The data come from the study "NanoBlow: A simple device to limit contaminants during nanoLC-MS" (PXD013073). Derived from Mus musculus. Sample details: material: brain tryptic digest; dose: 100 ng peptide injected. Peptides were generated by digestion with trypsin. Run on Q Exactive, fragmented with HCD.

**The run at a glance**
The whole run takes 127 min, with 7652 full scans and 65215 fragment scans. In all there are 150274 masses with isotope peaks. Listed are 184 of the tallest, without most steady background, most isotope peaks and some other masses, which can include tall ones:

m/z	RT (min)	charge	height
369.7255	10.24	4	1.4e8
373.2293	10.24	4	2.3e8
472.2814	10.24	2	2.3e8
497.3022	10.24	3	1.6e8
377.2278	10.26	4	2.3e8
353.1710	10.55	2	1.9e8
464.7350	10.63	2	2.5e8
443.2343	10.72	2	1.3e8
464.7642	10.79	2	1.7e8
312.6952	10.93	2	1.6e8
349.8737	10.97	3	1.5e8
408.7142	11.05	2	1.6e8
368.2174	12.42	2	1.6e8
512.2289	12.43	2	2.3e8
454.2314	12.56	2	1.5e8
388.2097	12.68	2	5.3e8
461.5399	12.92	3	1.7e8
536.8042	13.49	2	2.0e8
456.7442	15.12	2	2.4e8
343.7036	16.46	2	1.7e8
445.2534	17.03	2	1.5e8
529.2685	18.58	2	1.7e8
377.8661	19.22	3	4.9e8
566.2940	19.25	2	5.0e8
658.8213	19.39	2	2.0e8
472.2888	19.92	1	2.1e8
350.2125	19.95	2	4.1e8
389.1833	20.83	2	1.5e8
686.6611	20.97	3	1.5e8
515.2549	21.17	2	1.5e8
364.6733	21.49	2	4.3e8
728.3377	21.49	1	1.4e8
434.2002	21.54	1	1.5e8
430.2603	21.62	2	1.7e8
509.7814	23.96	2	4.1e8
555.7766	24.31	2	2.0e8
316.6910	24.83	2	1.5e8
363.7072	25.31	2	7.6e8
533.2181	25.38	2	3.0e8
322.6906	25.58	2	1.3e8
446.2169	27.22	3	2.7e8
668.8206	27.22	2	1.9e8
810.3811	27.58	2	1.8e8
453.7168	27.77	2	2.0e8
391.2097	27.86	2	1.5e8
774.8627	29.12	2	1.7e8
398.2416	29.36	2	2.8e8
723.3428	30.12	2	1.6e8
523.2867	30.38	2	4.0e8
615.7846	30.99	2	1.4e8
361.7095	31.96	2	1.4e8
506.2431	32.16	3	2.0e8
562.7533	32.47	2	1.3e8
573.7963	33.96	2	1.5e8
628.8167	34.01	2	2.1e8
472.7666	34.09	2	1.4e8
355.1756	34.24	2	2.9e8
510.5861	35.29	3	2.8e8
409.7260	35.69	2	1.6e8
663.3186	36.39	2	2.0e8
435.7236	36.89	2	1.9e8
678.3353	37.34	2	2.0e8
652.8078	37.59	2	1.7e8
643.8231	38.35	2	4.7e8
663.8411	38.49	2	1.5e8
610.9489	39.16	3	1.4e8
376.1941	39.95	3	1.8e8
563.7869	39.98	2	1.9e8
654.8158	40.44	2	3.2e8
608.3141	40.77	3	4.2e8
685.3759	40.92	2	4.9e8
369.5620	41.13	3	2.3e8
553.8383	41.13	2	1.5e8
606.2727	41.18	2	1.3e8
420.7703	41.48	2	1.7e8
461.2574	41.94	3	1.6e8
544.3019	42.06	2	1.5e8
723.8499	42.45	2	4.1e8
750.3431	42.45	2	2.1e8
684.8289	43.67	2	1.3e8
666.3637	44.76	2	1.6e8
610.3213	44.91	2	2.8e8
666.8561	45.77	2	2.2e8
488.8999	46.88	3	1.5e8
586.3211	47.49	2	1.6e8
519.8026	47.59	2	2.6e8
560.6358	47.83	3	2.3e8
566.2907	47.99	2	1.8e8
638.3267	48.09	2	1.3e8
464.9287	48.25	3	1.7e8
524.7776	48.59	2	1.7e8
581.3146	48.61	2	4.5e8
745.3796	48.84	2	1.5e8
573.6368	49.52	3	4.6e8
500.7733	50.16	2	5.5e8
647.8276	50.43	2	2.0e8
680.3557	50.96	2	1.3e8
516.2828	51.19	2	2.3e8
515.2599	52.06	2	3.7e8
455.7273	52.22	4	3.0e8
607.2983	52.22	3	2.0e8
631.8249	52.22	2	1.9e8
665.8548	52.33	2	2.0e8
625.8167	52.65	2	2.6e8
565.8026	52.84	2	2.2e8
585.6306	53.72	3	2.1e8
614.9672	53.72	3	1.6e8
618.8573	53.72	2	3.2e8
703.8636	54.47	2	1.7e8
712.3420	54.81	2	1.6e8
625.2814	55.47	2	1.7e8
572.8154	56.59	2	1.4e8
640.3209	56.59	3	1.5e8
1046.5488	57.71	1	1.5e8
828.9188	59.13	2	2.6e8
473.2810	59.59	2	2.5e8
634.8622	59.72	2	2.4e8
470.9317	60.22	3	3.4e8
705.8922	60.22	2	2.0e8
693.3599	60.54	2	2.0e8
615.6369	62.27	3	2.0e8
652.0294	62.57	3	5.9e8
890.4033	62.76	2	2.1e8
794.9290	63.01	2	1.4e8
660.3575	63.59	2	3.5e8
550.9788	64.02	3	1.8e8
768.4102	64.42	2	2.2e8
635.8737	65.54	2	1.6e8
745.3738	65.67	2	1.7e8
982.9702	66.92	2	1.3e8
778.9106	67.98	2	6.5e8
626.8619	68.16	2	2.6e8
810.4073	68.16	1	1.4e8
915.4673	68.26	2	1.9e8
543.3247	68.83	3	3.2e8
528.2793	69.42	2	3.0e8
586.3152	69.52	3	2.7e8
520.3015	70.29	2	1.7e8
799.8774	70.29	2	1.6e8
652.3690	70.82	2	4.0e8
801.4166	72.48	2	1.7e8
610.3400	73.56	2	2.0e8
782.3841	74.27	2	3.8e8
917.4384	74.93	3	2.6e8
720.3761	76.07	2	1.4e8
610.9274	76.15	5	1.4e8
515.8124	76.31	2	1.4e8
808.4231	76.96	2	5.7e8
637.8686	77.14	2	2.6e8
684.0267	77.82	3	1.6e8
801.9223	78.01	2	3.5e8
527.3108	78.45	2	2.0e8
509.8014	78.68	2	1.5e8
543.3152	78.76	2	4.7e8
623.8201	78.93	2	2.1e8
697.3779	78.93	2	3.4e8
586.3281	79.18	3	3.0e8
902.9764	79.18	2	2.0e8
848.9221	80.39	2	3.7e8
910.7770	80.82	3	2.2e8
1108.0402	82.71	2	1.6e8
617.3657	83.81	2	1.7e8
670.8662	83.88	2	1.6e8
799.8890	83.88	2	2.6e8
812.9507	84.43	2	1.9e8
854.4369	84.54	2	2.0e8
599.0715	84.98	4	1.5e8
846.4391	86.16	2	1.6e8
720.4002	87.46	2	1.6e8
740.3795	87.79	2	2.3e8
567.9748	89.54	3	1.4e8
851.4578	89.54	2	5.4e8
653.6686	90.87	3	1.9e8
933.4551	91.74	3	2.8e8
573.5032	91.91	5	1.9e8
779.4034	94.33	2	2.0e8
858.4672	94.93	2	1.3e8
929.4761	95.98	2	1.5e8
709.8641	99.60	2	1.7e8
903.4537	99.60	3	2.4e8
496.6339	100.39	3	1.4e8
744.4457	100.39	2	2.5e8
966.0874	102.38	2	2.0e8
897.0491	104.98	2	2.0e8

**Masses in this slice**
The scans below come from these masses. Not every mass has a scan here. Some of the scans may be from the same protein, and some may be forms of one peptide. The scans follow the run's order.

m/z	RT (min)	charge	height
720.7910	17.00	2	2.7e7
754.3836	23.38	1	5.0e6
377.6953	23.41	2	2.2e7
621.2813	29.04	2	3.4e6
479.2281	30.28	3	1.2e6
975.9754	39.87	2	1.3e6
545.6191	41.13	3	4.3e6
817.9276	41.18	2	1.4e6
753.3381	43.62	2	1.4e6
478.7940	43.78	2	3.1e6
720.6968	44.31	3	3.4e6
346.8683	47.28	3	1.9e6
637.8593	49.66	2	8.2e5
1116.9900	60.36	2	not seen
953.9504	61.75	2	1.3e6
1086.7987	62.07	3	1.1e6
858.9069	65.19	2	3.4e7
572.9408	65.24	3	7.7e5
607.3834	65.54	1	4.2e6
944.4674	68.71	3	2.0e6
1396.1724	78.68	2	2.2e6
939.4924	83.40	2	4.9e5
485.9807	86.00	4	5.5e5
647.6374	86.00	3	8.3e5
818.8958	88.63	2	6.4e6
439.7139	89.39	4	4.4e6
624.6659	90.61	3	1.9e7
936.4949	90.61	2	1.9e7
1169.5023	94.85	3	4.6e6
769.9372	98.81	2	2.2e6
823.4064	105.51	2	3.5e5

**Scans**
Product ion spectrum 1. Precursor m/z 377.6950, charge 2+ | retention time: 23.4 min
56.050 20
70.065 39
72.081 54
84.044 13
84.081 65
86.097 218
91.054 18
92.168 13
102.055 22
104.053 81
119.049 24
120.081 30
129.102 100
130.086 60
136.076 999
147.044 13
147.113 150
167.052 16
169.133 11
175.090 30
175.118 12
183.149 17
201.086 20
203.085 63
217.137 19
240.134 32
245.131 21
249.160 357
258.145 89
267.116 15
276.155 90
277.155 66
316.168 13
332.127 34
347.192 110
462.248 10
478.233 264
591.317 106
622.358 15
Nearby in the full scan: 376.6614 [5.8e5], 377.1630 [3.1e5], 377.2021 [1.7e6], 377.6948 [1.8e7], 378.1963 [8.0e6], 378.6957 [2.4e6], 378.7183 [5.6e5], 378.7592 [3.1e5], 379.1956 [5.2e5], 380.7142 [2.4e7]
Peak assignments:
276.155 y3 +GIS
347.192 y4 +A
478.233 y5 +M
591.317 y6 +L
277.155 b2 +YL
258.145 y3-H2O
249.160 a2
175.090 int(MA-CO)
203.085 int(MA)
217.137 int(LM-CO)
245.131 int(LM)
316.168 int(LMA)
86.097 imm(L/I)
104.053 imm(M)
136.076 imm(Y)
Matches:
1) YLMAGIS, very likely
Source protein: 1-phosphatidylinositol 4,5-bisphosphate phosphodiesterase eta-2 (Plch2, A2AP18) (or a close relative)

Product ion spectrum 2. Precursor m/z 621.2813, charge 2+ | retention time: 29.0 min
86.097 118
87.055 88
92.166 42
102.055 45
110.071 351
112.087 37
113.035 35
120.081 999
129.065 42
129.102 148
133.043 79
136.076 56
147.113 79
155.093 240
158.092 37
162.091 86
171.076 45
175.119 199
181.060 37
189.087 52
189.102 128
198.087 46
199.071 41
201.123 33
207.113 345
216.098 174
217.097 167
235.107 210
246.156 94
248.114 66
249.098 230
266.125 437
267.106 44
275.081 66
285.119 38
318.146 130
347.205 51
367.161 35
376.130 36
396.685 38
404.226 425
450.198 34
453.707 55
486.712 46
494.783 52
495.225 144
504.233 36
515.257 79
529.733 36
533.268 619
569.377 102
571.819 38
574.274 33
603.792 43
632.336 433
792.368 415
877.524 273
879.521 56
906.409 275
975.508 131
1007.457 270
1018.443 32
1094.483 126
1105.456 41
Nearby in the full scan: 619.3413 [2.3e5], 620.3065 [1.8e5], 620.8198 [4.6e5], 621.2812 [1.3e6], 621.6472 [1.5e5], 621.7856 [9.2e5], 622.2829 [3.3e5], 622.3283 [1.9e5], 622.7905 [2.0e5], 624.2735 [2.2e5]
Peak assignments:
175.119 y1 +R
246.156 y2 +A
347.205 y3 +T
404.226 y4 +G
533.268 y5 +E
632.336 y6 +V
792.368 y7 +C(cam)
396.685 y7^2+
906.409 y8 +N
453.707 y8^2+
1007.457 y9 +T
504.233 y9^2+
1094.483 y10 +S
235.107 b2 +FS
450.198 b4 +TN
158.092 y1-NH3
515.257 y5-H2O
495.225 y9-H2O^2+
217.097 b2-H2O
318.146 b3-H2O
207.113 a2
171.076 int(ST-H2O)
189.087 int(ST)
198.087 int(TN-H2O)
216.098 int(TN)
275.081 int(NC(cam))
376.130 int(TNC(cam))
87.055 imm(N)
102.055 imm(E)
112.087 imm(R-NH3)
120.081 imm(F)
133.043 imm(C(cam))
Matches:
1) FSTNC(cam)VEGTAR, near certain
Source protein: Sodium/potassium-transporting ATPase subunit alpha-3 (Atp1a3, Q6PIC6) (or a close relative)

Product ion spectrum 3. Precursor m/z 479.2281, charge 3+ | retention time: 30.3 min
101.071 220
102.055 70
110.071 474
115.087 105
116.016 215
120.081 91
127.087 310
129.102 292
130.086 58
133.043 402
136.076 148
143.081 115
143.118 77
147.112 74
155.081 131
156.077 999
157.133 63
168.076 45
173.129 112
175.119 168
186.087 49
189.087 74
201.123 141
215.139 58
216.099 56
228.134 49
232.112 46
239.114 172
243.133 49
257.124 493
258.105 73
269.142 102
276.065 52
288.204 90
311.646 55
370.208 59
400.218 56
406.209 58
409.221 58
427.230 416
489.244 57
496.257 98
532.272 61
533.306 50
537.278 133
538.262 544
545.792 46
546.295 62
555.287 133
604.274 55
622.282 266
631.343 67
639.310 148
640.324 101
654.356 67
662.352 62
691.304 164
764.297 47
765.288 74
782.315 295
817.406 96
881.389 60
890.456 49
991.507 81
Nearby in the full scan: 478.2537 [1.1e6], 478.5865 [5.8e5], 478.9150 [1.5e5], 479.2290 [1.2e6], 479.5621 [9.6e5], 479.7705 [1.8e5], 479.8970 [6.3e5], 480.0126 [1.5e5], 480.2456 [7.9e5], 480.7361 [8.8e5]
Peak assignments:
156.077 y1 +H
257.124 y2 +T
370.208 y3 +L
427.230 y4 +G
555.287 y5 +Q
654.356 y6 +V
406.209 b3 +KYN
622.282 b5 +TD
311.646 b5^2+
782.315 b6 +C(cam)
881.389 b7 +V
239.114 y2-H2O
409.221 y4-H2O
537.278 y5-H2O
538.262 y5-NH3
269.142 y5-H2O^2+
489.244 b4-H2O
604.274 b5-H2O
764.297 b6-H2O
765.288 b6-NH3
186.087 int(QG)
215.139 int(LT)
216.099 int(NT)
228.134 int(VQ)
276.065 int(DC(cam))
400.218 int(QGLT)
101.071 imm(Q)
110.071 imm(H)
133.043 imm(C(cam))
136.076 imm(Y)
Matches:
1) KYNTDC(cam)VQGLTH, near certain
Source protein: Sodium/potassium-transporting ATPase subunit alpha-3 (Atp1a3, Q6PIC6)

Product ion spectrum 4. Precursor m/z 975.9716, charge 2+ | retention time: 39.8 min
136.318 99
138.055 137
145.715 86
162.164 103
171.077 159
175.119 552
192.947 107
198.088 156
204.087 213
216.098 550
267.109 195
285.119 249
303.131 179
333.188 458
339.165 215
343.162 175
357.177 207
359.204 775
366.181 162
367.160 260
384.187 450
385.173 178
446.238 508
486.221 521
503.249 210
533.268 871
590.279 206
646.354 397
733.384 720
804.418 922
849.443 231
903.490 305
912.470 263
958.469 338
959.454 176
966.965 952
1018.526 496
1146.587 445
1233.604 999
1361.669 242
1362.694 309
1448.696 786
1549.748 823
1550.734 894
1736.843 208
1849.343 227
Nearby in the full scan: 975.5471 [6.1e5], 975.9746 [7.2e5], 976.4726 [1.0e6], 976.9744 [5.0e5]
Peak assignments:
175.119 y1 +R
359.204 y3 +PS
446.238 y4 +S
533.268 y5 +S
646.354 y6 +L
733.384 y7 +S
804.418 y8 +A
903.490 y9 +V
1018.526 y10 +D
1146.587 y11 +Q
1233.604 y12 +S
1361.669 y13 +Q
1448.696 y14 +S
1549.748 y15 +T
216.098 b2 +QS
303.131 b3 +S
503.249 b5 +VT
590.279 b6 +S
198.088 b2-H2O
285.119 b3-H2O
384.187 b4-H2O
385.173 b4-NH3
486.221 b5-NH3
966.965 prec-H2O^2+
343.162 int(QDV)
Matches:
1) QSSVTSQSQDVASLSSPSR, near certain
Source protein: Calcium-transporting ATPase (Atp2b2, S4R1C4)

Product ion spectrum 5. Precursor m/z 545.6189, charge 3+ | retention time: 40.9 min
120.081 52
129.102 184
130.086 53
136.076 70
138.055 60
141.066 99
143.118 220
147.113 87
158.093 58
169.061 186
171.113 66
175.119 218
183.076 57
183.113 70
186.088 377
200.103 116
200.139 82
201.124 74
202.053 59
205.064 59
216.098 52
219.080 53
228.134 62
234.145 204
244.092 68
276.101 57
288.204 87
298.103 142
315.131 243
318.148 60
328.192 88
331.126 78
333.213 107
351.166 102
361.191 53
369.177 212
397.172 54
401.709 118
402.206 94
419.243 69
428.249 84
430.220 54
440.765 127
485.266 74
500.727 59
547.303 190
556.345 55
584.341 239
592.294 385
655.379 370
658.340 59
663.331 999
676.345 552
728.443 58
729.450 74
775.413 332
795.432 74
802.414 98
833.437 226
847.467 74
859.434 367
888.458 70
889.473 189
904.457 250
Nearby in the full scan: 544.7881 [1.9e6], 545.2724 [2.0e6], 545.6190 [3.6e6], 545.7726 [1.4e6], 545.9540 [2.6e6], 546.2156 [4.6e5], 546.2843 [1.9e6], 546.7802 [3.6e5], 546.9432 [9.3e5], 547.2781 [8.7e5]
Peak assignments:
147.113 y1 +K
234.145 y2 +S
333.213 y3 +V
592.294 y6 +GSD
663.331 y7 +A
833.437 y9 +GI
200.139 b2 +KA
428.249 b4 +DI
584.341 b6 +GV
655.379 b7 +A
328.192 b7^2+
802.414 b8 +M(ox)
401.709 b8^2+
859.434 b9 +G
430.220 b9^2+
129.102 y1-H2O
130.086 y1-NH3
183.113 b2-NH3
795.432 b9-CH4SO
556.345 a6
216.098 int(AGS)
228.134 int(GVA)
276.101 int(AM(ox)G)
318.148 int(VAM(ox))
331.126 int(AGSD)
Matches:
1) KADIGVAM(ox)GIAGSDVSK, near certain
Source protein: Sodium/potassium-transporting ATPase subunit alpha-3 (Atp1a3, Q6PIC6)

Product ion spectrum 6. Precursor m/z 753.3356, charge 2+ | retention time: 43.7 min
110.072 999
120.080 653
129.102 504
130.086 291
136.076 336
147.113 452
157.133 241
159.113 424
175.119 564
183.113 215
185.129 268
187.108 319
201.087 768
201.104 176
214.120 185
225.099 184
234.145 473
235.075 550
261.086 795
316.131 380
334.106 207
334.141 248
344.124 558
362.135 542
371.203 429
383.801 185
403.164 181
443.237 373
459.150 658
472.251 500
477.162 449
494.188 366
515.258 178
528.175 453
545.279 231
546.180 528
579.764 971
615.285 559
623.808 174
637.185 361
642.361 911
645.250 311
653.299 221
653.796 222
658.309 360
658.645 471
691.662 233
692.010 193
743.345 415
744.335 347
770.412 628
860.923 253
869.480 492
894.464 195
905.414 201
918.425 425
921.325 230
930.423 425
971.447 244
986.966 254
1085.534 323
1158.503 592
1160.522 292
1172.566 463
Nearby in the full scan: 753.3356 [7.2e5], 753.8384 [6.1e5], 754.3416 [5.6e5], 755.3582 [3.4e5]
Peak assignments:
147.113 y1 +K
234.145 y2 +S
371.203 y3 +H
472.251 y4 +T
642.361 y6 +GL
770.412 y7 +Q
869.480 y8 +V
515.258 y9^2+ +C(cam)
261.086 b2 +YN(-nh3)
362.135 b3 +T
477.162 b4 +D
637.185 b5 +C(cam)
129.102 y1-H2O
130.086 y1-NH3
344.124 b3-H2O
459.150 b4-H2O
334.141 a3
744.335 prec-H2O^2+
110.072 imm(H)
136.076 imm(Y)
Matches:
1) YN(-nh3)TDC(cam)VQGLTHSK, likely
Source protein: Sodium/potassium-transporting ATPase subunit alpha-3 (Atp1a3, Q6PIC6), if the peptide is right

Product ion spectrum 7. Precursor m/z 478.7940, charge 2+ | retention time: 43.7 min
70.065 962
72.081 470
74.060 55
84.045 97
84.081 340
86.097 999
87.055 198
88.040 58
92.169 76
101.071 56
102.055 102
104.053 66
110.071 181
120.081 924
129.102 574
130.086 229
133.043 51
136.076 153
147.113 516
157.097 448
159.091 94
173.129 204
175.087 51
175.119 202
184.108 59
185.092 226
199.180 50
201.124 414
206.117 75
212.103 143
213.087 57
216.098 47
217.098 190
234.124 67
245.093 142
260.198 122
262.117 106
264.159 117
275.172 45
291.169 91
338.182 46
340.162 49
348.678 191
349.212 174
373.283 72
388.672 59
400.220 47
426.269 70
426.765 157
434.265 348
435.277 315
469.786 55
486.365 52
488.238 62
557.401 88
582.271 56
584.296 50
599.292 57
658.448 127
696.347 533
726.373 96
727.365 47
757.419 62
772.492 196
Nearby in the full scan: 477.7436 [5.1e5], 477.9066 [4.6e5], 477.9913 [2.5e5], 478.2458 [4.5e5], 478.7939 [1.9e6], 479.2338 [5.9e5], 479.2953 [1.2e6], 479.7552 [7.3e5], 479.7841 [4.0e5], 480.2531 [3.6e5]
Peak assignments:
147.113 y1 +K
260.198 y2 +I
373.283 y3 +L
486.365 y4 +I
557.401 y5 +A
658.448 y6 +T
772.492 y7 +N
435.277 y8^2+ +P
185.092 b2 +SP
129.102 y1-H2O
130.086 y1-NH3
426.269 y8-H2O^2+
426.765 y8-NH3^2+
157.097 a2
469.786 prec-H2O^2+
400.220 int(NTAI)
70.065 imm(P)
74.060 imm(T)
84.081 imm(K-NH3)
86.097 imm(L/I)
87.055 imm(N)
Matches:
1) SPNTAILIK, near certain
Source protein: SRC kinase signaling inhibitor 1 (Srcin1, Q9QWI6)

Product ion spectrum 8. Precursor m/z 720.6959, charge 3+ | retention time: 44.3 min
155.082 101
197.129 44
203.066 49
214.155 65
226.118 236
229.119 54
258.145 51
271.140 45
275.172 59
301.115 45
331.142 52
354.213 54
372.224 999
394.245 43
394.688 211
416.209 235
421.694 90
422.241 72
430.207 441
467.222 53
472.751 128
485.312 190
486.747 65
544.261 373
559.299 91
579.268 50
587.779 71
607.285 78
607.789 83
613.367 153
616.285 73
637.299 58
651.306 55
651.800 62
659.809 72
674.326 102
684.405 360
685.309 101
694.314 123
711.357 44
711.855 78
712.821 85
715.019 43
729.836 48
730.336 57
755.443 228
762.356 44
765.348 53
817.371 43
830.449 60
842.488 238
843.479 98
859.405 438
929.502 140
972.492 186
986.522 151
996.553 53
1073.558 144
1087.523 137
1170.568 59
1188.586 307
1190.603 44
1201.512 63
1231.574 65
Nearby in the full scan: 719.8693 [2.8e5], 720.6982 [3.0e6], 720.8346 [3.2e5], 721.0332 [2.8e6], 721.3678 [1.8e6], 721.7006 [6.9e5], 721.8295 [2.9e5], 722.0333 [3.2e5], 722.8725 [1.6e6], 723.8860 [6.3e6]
Peak assignments:
275.172 y2 +QK
372.224 y3 +P
485.312 y4 +L
613.367 y5 +Q
684.405 y6 +A
755.443 y7 +A
929.502 y9 +SS
986.522 y10 +G
1073.558 y11 +S
1188.586 y12 +D
155.082 b2 +PG
422.241 b5 +PGL
559.299 b6 +H
674.326 b7 +D
394.688 b8^2+ +N
859.405 b9 +A
430.207 b9^2+
972.492 b10 +I
486.747 b10^2+
1087.523 b11 +D
544.261 b11^2+
587.779 b12^2+ +S
1231.574 b13 +G
616.285 b13^2+
659.809 b14^2+ +S
258.145 y2-NH3
354.213 y3-H2O
1170.568 y12-H2O
421.694 b9-NH3^2+
579.268 b12-NH3^2+
607.285 b13-H2O^2+
694.314 b15-H2O^2+
729.836 b16-H2O^2+
765.348 b17-H2O^2+
394.245 a5
715.019 prec-NH3^3+
203.066 int(DS)
226.118 int(PQ)
229.119 int(ID)
271.140 int(AAQ)
301.115 int(DNA)
607.789 b13-H2O^2+ 13C
730.336 b16-H2O^2+ 13C
Matches:
1) PGPGLHDNAIDSGSSAAQLPQK, very likely

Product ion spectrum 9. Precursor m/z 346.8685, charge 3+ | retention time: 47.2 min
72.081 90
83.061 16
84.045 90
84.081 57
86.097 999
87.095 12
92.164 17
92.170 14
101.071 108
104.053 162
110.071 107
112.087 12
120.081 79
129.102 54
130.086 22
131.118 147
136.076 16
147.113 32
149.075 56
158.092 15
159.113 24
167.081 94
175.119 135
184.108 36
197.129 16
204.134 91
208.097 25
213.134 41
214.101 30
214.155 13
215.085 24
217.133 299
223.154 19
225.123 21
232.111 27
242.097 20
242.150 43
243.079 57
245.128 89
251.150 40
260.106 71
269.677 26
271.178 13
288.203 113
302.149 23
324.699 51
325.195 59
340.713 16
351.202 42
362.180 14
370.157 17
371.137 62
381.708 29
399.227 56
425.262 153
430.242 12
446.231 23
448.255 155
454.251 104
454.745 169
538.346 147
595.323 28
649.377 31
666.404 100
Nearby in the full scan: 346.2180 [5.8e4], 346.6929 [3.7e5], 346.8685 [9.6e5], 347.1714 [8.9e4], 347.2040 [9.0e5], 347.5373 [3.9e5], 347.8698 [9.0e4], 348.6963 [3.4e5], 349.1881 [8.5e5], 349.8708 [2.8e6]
Peak assignments:
175.119 y1 +R
288.203 y2 +L
425.262 y3 +H
213.134 y3^2+
538.346 y4 +L
269.677 y4^2+
666.404 y5 +Q
399.227 y6^2+ +M
242.150 b2 +LQ
158.092 y1-NH3
271.178 y2-NH3
649.377 y5-NH3
325.195 y5-NH3^2+
454.745 y7-NH3^2+
225.123 b2-NH3
214.155 a2
223.154 int(LH-CO)
232.111 int(QM-CO)
251.150 int(LH)
260.106 int(QM)
84.045 imm(Q-NH3)
86.097 imm(L/I)
101.071 imm(Q)
104.053 imm(M)
110.071 imm(H)
112.087 imm(R-NH3)
Matches:
1) LQMQLHLR, near certain
Source protein: SRC kinase signaling inhibitor 1 (Srcin1, Q9QWI6)

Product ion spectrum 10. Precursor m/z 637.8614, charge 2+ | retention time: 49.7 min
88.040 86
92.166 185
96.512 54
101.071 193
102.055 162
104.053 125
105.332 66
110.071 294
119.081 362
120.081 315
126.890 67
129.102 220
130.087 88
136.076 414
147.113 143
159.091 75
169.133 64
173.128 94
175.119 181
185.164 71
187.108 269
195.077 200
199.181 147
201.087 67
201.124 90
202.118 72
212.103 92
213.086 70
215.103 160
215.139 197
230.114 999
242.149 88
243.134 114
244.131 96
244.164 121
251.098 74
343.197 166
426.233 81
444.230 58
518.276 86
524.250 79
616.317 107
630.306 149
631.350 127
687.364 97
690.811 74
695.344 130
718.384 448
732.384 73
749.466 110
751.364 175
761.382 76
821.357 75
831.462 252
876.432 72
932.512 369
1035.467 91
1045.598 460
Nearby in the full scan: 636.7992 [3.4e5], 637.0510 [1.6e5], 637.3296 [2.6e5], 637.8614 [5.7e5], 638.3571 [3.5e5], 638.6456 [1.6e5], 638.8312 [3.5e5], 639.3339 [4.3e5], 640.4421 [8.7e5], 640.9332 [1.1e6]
Peak assignments:
175.119 y1 +R
631.350 y5
718.384 y6 +S
831.462 y7 +I
932.512 y8 +T
1045.598 y9 +L
230.114 b2 +TQ
343.197 b3 +L
212.103 b2-H2O
213.086 b2-NH3
426.233 b4-H2O
202.118 a2
101.071 imm(Q)
Matches:
1) TQLTISIQNTR, near certain
Source protein: Rho GTPase-activating protein 26 (Arhgap26, Q6ZQ82)

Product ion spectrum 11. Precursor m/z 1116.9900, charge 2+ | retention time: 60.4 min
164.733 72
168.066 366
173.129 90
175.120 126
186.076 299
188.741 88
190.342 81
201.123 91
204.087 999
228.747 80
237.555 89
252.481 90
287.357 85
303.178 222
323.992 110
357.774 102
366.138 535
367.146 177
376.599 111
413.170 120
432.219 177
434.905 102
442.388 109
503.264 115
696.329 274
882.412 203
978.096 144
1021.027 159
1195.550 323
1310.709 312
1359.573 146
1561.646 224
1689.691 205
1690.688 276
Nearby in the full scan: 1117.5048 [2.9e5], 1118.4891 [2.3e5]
Peak assignments:
175.120 y1 +R
303.178 y2 +Q
432.219 y3 +E
696.329 y5 +TY
882.412 y6 +W
1359.573 y10
1561.646 y12 +DS
1690.688 y13 +E
201.123 b2 +TV
413.170 b4-NH3
173.129 a2
Matches:
1) TVNDLEDSYGQQ(deam)WTYEQR, long shot
2) TVNDLEDSYGQ(deam)QWTYEQR, long shot
The peaks do not settle the modification site.
Source protein: Sodium/potassium-transporting ATPase subunit alpha-3 (Atp1a3, Q6PIC6), if the peptide is right

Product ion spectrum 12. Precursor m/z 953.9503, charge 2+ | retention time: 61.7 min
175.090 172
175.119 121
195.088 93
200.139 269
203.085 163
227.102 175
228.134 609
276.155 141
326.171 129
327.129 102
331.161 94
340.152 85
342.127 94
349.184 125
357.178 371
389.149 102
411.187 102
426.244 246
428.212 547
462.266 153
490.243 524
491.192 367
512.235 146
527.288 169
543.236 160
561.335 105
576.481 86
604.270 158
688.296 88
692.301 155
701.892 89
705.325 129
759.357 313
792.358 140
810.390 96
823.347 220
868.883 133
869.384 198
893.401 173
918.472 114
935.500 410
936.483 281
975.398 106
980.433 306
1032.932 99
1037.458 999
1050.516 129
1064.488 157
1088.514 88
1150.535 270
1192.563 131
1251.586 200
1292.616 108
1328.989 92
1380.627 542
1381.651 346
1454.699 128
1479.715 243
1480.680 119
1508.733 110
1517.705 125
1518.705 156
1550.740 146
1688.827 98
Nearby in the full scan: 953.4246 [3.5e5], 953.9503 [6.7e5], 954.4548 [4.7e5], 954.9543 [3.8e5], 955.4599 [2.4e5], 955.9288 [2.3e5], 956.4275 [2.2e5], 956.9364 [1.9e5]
Peak assignments:
331.161 y3 +SD(-h2o)K
491.192 y4 +C(cam)
604.270 y5 +I
705.325 y6 +T
792.358 y7 +S
893.401 y8 +T
980.433 y9 +S
1037.458 y10 +G
1150.535 y11 +L
1251.586 y12 +T
1380.627 y13 +E
1479.715 y14 +V
1550.740 y15 +A
228.134 b2 +NL
357.178 b3 +E
428.212 b4 +A
527.288 b5 +V
227.102 y2-NH3
688.296 y6-NH3
340.152 b3-NH3
411.187 b4-NH3
200.139 a2
Matches:
1) NLEAVETLGSTSTIC(cam)SD(-h2o)K, likely
2) NLEAVETLGSTSTIC(cam)S(-h2o)DK, long shot
The peaks do not settle the modification site.
Source protein: Sodium/potassium-transporting ATPase subunit alpha-3 (Atp1a3, Q6PIC6) (or a close relative)

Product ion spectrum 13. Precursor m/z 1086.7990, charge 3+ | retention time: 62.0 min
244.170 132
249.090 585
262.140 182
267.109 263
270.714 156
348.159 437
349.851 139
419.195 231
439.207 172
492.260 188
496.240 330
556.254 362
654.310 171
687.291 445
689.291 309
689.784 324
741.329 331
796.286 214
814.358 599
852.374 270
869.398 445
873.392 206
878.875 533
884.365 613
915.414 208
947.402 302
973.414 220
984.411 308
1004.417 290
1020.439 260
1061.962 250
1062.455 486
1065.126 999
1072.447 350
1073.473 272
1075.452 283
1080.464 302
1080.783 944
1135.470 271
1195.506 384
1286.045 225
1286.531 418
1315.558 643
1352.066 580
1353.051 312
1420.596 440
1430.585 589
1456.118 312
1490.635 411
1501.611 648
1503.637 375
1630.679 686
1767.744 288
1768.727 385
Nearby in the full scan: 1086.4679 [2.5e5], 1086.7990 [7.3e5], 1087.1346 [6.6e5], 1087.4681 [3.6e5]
Peak assignments:
262.140 y2 +DK
496.240 y4 +SF
654.310 y6 +GT
741.329 y7 +S
869.398 y8 +Q
984.411 y9 +D
1315.558 y12 +TTE
1430.585 y13 +D
1501.611 y14 +A
1630.679 y15 +E
1767.744 y16 +H
884.365 y16^2+
1061.962 y19^2+ +NQI
1286.045 y22^2+ +WFD
249.090 b2 +M(ox)T
348.159 b3 +V
419.195 b4 +A
556.254 b5 +H
687.291 b6 +M
1020.439 b8 +WF
1135.470 b9 +D
689.291 b11^2+ +NQ
1490.635 b12 +I
814.358 b13^2+ +H
878.875 b14^2+ +E
852.374 y8-NH3
1065.126 prec-CH4SO^3+
1080.464 prec-H2O^3+
1080.783 prec-NH3^3+
267.109 int(HE)
1062.455 y19^2+ 13C
Matches:
1) M(ox)TVAHMWFDNQIHEADTTEDQSGTSFDK picked at isotope +1, very likely
Source protein: Sodium/potassium-transporting ATPase subunit alpha-3 (Atp1a3, Q6PIC6)

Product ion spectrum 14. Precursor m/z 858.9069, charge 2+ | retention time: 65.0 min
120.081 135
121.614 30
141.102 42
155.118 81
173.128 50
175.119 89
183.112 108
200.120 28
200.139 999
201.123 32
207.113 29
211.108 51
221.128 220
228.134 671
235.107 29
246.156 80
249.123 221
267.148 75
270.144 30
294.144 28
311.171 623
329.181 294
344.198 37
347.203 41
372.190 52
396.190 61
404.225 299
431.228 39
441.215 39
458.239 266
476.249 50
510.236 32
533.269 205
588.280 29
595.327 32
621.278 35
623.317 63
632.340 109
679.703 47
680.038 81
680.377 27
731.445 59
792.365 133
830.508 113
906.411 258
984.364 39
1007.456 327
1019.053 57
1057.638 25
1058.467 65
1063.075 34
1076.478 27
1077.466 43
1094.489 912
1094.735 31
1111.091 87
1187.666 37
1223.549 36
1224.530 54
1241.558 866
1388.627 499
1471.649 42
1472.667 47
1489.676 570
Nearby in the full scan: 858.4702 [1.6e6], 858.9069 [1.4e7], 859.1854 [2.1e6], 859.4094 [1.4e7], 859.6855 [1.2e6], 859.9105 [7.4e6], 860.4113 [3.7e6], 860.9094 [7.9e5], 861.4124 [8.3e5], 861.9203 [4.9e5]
Against scan 2, this peptide measures about 475.25 Da heavier. Shared peaks include scan 2's y3, y4, y5, y6, y7, y8, y9 and y10.
Peak assignments:
175.119 y1 +R
246.156 y2 +A
347.203 y3 +T
404.225 y4 +G
533.269 y5 +E
632.340 y6 +V
792.365 y7 +C(cam)
906.411 y8 +N
1007.456 y9 +T
1094.489 y10 +S
1241.558 y11 +F
621.278 y11^2+
1388.627 y12 +F
1489.676 y13 +T
228.134 b2 +NI
329.181 b3 +T
476.249 b4 +F
623.317 b5 +F
1471.649 b13
1076.478 y10-H2O
1077.466 y10-NH3
1223.549 y11-H2O
1224.530 y11-NH3
211.108 b2-NH3
311.171 b3-H2O
458.239 b4-H2O
200.139 a2
595.327 a5
207.113 int(FS-CO)
221.128 int(TF-CO)
235.107 int(FS)
249.123 int(TF)
396.190 int(TFF)
120.081 imm(F)
Matches:
1) NITFFSTNC(cam)VEGTAR, near certain
Source protein: Sodium/potassium-transporting ATPase subunit alpha-3 (Atp1a3, Q6PIC6)

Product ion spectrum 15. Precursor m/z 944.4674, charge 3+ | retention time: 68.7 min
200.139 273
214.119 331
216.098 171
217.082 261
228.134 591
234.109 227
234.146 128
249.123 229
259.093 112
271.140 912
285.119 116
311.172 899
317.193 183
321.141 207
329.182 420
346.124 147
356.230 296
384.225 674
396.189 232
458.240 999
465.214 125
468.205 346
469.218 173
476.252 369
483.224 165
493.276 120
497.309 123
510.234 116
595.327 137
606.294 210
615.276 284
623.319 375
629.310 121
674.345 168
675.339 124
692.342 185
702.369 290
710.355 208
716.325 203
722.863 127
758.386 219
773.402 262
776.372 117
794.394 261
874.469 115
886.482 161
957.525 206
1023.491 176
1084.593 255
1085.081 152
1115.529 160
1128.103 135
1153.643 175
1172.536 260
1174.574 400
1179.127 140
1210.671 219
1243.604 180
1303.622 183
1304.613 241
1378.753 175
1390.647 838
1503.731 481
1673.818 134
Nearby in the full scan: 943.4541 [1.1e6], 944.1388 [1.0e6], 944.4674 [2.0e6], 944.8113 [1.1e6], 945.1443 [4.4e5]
Peak assignments:
234.146 y2 +SK
702.369 y6
773.402 y7 +A
886.482 y8 +I
957.525 y9 +A
1153.643 y11 +PV
1210.671 y12 +G
1378.753 y14 +PA
1084.593 y21^2+
1128.103 y22^2+ +S
217.082 b2 +SE
346.124 b3 +E
Matches:
1) SEEETSPLVTHQNPAGPVAIAPELESK picked at isotope +1, toss-up
2) SEEETSPLVTHQN(deam)PAGPVAIAPELESK, long shot
3) SEEETSPLVTHQ(deam)NPAGPVAIAPELESK, long shot
Source protein: Neutral amino acid transporter A (Slc1a4, O35874)

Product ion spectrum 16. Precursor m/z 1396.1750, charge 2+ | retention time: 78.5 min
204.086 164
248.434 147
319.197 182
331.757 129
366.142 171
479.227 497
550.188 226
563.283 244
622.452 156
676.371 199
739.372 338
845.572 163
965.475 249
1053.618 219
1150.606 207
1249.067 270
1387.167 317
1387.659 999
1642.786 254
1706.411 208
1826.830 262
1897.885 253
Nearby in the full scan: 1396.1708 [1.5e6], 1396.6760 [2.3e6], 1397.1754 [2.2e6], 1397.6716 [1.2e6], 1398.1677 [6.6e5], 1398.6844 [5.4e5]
Peak assignments:
319.197 y3 +TAK
479.227 y4 +C(cam)
739.372 y6 +FI
1826.830 y17
1897.885 y18 +A
563.283 b6
676.371 b7 +L
965.475 b10 +SMA
1387.167 prec-H2O^2+
1387.659 prec-NH3^2+
Matches:
1) HTGPGILSMANAGPNTNGSQFFIC(cam)TAK, very likely
Source protein: Peptidyl-prolyl cis-trans isomerase A (Ppia, P17742)

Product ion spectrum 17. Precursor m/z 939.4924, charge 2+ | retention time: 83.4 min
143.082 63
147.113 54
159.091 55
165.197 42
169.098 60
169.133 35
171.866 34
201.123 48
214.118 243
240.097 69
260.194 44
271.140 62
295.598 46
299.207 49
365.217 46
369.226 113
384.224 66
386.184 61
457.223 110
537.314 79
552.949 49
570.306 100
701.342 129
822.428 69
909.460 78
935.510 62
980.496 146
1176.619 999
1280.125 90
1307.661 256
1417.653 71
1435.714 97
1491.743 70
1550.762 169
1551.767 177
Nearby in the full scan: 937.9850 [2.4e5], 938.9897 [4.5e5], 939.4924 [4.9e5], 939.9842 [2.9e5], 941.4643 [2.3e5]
Peak assignments:
369.226 y3 +PPR
537.314 y5 +PA
822.428 y8 +GPM
909.460 y9 +S
980.496 y10 +A
1176.619 y12 +PV
1307.661 y13 +M
1550.762 y15 +GW
143.082 b2 +AA
214.118 b3 +A
384.224 b5 +IG
570.306 b6 +W
701.342 b7 +M
169.098 int(PA)
159.091 imm(W)
1551.767 y15 13C
Matches:
1) AAAIGWMPVASGPMPAPPR picked at isotope +1, near certain
Source protein: A-type voltage-gated potassium channel KCND2 (Kcnd2, Q9Z0V2)

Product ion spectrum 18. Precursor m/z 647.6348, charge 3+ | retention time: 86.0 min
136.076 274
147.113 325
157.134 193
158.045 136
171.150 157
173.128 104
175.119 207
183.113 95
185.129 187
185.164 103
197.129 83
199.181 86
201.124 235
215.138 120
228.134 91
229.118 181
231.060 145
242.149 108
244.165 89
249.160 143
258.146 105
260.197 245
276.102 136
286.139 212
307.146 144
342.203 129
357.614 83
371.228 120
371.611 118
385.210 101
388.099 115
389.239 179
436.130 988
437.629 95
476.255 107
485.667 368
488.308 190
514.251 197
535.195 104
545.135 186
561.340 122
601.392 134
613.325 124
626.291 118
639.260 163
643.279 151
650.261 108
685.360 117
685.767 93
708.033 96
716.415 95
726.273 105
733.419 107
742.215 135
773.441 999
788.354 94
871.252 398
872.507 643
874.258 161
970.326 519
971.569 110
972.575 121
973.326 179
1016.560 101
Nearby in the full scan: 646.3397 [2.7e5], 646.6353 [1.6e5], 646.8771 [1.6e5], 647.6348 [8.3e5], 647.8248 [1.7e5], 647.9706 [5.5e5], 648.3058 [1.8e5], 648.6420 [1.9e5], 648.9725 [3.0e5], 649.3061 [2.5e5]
Peak assignments:
147.113 y1 +K
260.197 y2 +I
389.239 y3 +E
488.308 y4 +V
601.392 y5 +L
716.415 y6 +D
773.441 y7 +G
872.507 y8 +V
971.569 y9 +V
276.102 b2 +M(ox)Q
871.252 b7
371.228 y3-H2O
286.139 int(GDL)
342.203 int(LVE)
385.210 int(VGDL)
972.575 y9 13C
Matches:
1) M(ox)QVNAEEVVVGDLVEIK with an iron(III) ion in place of three protons (+52.911 Da); the site is not settled, very likely
Source protein: Sodium/potassium-transporting ATPase subunit alpha-3 (Atp1a3, Q6PIC6)

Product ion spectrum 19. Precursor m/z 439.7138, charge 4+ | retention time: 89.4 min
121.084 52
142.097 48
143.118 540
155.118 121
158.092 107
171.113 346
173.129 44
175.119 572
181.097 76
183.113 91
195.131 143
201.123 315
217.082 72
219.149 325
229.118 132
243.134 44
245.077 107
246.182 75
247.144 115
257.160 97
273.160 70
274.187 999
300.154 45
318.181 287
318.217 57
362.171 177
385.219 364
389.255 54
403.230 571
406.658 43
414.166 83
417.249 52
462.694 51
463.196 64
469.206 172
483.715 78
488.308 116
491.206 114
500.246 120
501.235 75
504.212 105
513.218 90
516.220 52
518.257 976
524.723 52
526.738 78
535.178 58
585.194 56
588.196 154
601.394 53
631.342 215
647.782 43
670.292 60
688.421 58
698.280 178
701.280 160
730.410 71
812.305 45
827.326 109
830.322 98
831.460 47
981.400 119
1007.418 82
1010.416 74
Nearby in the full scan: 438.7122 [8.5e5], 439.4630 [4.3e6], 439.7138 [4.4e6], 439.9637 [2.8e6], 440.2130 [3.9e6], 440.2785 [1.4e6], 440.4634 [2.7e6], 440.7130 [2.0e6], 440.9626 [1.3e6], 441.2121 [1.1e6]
Peak assignments:
175.119 y1 +R
274.187 y2 +V
518.257 y4 +ED
631.342 y5 +L
245.077 b2 +DE
158.092 y1-NH3
257.160 y2-NH3
500.246 y4-H2O
501.235 y4-NH3
217.082 a2
Matches:
1) DEARNVFYELEDVR picked at isotope +1, likely
2) DEARN(deam)VFYELEDVR, long shot
Either deamidation, or the instrument picked a heavier isotope.
Source protein: SRC kinase signaling inhibitor 1 (Srcin1, Q9QWI6)

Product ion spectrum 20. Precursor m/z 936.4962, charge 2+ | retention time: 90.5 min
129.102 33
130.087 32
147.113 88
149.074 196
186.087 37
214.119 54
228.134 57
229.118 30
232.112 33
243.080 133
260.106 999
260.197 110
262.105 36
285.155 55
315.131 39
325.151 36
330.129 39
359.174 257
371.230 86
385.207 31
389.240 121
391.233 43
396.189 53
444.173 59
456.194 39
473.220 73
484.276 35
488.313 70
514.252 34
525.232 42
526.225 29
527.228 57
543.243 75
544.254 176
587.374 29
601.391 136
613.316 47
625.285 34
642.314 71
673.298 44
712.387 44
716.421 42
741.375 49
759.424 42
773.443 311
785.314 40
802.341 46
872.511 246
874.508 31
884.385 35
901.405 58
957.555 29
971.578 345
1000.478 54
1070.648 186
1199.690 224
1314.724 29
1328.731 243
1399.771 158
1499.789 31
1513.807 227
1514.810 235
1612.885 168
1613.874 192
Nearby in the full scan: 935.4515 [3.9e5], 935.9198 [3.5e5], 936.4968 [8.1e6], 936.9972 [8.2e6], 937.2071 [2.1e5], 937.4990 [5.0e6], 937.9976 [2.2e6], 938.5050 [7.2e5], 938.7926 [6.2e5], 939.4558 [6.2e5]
Against scan 18, the neutral mass is about 68.90 Da lighter. The peaks in common include that scan's y2, y3, y4, y5, y6, y7, y8 and y9. Moved by the same mass: that scan's b7 to 802.341.
Peak assignments:
147.113 y1 +K
260.197 y2 +I
389.240 y3 +E
488.313 y4 +V
601.391 y5 +L
716.421 y6 +D
773.443 y7 +G
872.511 y8 +V
971.578 y9 +V
1070.648 y10 +V
1199.690 y11 +E
1328.731 y12 +E
1399.771 y13 +A
1513.807 y14 +N
1612.885 y15 +V
260.106 b2 +MQ
359.174 b3 +V
473.220 b4 +N
544.254 b5 +A
673.298 b6 +E
802.341 b7 +E
901.405 b8 +V
1000.478 b9 +V
129.102 y1-H2O
130.087 y1-NH3
371.230 y3-H2O
243.080 b2-NH3
456.194 b4-NH3
527.228 b5-NH3
785.314 b7-NH3
884.385 b8-NH3
232.112 a2
186.087 int(NA)
214.119 int(VN)
228.134 int(QV)
229.118 int(EV)
285.155 int(VNA)
315.131 int(NAE)
330.129 int(AEE)
385.207 int(VGDL)
444.173 int(NAEE)
1514.810 y14 13C
Matches:
1) MQVNAEEVVVGDLVEIK, near certain
Source protein: Sodium/potassium-transporting ATPase subunit alpha-3 (Atp1a3, Q6PIC6)

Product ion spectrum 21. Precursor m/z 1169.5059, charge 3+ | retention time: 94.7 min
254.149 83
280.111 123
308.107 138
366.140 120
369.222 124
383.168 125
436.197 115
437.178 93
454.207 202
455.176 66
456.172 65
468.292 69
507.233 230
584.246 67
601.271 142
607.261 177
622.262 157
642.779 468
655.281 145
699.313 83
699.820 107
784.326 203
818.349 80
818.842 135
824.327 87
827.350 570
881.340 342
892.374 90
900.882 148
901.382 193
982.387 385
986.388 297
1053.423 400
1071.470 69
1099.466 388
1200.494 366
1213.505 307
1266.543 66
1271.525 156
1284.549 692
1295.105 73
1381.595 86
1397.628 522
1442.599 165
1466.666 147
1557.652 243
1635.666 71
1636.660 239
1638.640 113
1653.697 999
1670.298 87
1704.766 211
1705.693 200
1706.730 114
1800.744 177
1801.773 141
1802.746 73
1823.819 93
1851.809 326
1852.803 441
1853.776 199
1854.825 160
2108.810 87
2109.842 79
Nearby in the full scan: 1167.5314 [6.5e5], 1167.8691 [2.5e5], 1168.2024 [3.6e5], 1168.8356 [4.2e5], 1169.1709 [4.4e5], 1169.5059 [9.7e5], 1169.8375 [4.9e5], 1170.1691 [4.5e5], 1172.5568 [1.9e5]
Peak assignments:
436.197 y3 +TC(cam)R
507.233 y4 +A
622.262 y5 +D
824.327 y7 +SD
881.340 y8 +G
982.387 y9 +T
1200.494 y11 +FA
1271.525 y12 +A
Matches:
1) QS(ph)FTGHISDINAVSFFPSGYAFATGSDDATC(cam)R, long shot
2) QSFT(ph)GHISDINAVSFFPSGYAFATGSDDATC(cam)R, long shot
3) QSFTGHIS(ph)DINAVSFFPSGYAFATGSDDATC(cam)R, long shot
4) QSFTGHISDINAVSFFPS(ph)GYAFATGSDDATC(cam)R, long shot
The peaks do not settle the modification site.
Source protein: Guanine nucleotide-binding protein subunit beta-4 (Gnb4, P29387), if the peptide is right

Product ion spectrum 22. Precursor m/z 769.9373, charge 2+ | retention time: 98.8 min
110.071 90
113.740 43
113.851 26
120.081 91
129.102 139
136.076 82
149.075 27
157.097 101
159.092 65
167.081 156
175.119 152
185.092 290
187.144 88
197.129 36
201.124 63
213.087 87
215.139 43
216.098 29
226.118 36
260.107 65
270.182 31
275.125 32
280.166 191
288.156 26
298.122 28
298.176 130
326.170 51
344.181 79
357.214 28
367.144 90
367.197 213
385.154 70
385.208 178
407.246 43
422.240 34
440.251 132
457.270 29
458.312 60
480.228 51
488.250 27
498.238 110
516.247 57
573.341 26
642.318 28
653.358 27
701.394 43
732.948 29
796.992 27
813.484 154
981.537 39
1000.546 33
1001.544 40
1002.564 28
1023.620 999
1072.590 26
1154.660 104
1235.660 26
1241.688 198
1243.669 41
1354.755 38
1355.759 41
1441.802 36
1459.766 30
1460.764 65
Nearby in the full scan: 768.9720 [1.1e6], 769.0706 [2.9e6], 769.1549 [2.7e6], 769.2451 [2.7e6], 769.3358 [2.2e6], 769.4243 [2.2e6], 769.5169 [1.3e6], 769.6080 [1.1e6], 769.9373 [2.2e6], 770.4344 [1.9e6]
Peak assignments:
175.119 y1 +R
813.484 y7
407.246 y7^2+
1023.620 y9 +PL
1154.660 y10 +M
1241.688 y11 +S
1441.802 y13 +SI
185.092 b2 +PS
298.176 b3 +I
385.208 b4 +S
516.247 b5 +M
167.081 b2-H2O
280.166 b3-H2O
367.197 b4-H2O
498.238 b5-H2O
157.097 a2
270.182 a3
357.214 a4
488.250 a5
201.124 int(SI)
288.156 int(SIS)
Matches:
1) PSISMPLPTVLLDR, near certain
Source protein: DmX-like protein 2 (Dmxl2, Q8BPN8)

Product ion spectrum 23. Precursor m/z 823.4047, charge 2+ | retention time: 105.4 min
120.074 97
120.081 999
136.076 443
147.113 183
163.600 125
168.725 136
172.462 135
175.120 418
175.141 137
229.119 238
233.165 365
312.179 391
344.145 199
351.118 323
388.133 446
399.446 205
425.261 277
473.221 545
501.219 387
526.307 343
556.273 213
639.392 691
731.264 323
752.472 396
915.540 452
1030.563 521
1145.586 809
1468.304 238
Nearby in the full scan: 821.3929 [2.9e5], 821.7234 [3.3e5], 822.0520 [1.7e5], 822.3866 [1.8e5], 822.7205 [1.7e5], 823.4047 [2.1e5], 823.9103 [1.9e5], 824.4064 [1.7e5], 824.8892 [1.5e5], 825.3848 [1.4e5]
Peak assignments:
175.120 y1 +R
312.179 y2 +H
425.261 y3 +L
526.307 y4 +T
639.392 y5 +L
752.472 y6 +I
915.540 y7 +Y
1030.563 y8 +D
1145.586 y9 +D
388.133 b3 +C(pyrocam)PF
501.219 b4 +I
731.264 b6 +DD
473.221 a4
229.119 int(ID)
344.145 int(IDD)
120.081 imm(F)
136.076 imm(Y)
Matches:
1) C(pyrocam)PFIDDYILTLHR, likely
Source protein: Calcium/calmodulin-dependent protein kinase kinase 1 (Camkk1, Q8VBY2), if the peptide is right

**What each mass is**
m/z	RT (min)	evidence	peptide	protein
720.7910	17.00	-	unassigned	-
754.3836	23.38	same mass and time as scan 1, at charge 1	YLMAGIS	Plch2 (or a close relative)
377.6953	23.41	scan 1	YLMAGIS	Plch2 (or a close relative)
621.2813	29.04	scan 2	FSTNC(cam)VEGTAR	Atp1a3 (or a close relative)
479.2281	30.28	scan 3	KYNTDC(cam)VQGLTH	Atp1a3
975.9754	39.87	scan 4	QSSVTSQSQDVASLSSPSR	Atp2b2
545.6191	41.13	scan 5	KADIGVAM(ox)GIAGSDVSK	Atp1a3
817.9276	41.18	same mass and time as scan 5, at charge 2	KADIGVAM(ox)GIAGSDVSK	Atp1a3
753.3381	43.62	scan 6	YN(-nh3)TDC(cam)VQGLTHSK (uncertain)	Atp1a3, if the peptide is right
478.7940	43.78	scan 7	SPNTAILIK	Srcin1
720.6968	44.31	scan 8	PGPGLHDNAIDSGSSAAQLPQK	-
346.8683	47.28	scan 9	LQMQLHLR	Srcin1
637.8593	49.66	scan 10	TQLTISIQNTR	Arhgap26
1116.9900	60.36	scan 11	TVNDLEDSYGQQ(deam)WTYEQR (only a guess)	Atp1a3, if the peptide is right
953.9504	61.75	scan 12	NLEAVETLGSTSTIC(cam)SD(-h2o)K (site uncertain)	Atp1a3 (or a close relative)
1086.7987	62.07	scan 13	M(ox)TVAHMWFDNQIHEADTTEDQSGTSFDK picked at isotope +1	Atp1a3
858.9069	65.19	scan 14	NITFFSTNC(cam)VEGTAR	Atp1a3
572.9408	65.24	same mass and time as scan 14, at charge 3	NITFFSTNC(cam)VEGTAR	Atp1a3
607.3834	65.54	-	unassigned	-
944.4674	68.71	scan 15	SEEETSPLVTHQNPAGPVAIAPELESK picked at isotope +1 (modification uncertain)	Slc1a4
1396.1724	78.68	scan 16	HTGPGILSMANAGPNTNGSQFFIC(cam)TAK	Ppia
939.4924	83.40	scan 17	AAAIGWMPVASGPMPAPPR picked at isotope +1	Kcnd2
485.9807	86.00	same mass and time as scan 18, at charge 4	M(ox)QVNAEEVVVGDLVEIK plus an iron(III) ion in place of three protons (+52.911 Da), site not determined	Atp1a3
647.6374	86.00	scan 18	M(ox)QVNAEEVVVGDLVEIK, carrying an iron(III) ion in place of three protons (+52.911 Da) at an undetermined site	Atp1a3
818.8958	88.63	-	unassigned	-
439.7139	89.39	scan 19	DEARNVFYELEDVR picked at isotope +1 (uncertain)	Srcin1
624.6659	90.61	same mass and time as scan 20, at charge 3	MQVNAEEVVVGDLVEIK	Atp1a3
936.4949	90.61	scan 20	MQVNAEEVVVGDLVEIK	Atp1a3
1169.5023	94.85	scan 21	QS(ph)FTGHISDINAVSFFPSGYAFATGSDDATC(cam)R (only a guess)	Gnb4, if the peptide is right
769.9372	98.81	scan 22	PSISMPLPTVLLDR	Dmxl2
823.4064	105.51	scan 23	C(pyrocam)PFIDDYILTLHR (uncertain)	Camkk1, if the peptide is right

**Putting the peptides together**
- Scans 2, 3, 5, 12, 13, 14, 18 and 20: 7 peptides of Sodium/potassium-transporting ATPase subunit alpha-3 (Atp1a3, Q6PIC6). These scans cover residues 44-55, 168-184, 231-245, 350-367, 376-403 and 717-733 of its 1013 residues. 2 of the peptides could also come from a close relative. Scans 6 and 11 may belong here too.
- Scans 7, 9 and 19: 3 peptides of SRC kinase signaling inhibitor 1 (Srcin1, Q9QWI6). These scans cover residues 293-315 and 715-722 of its 1250 residues.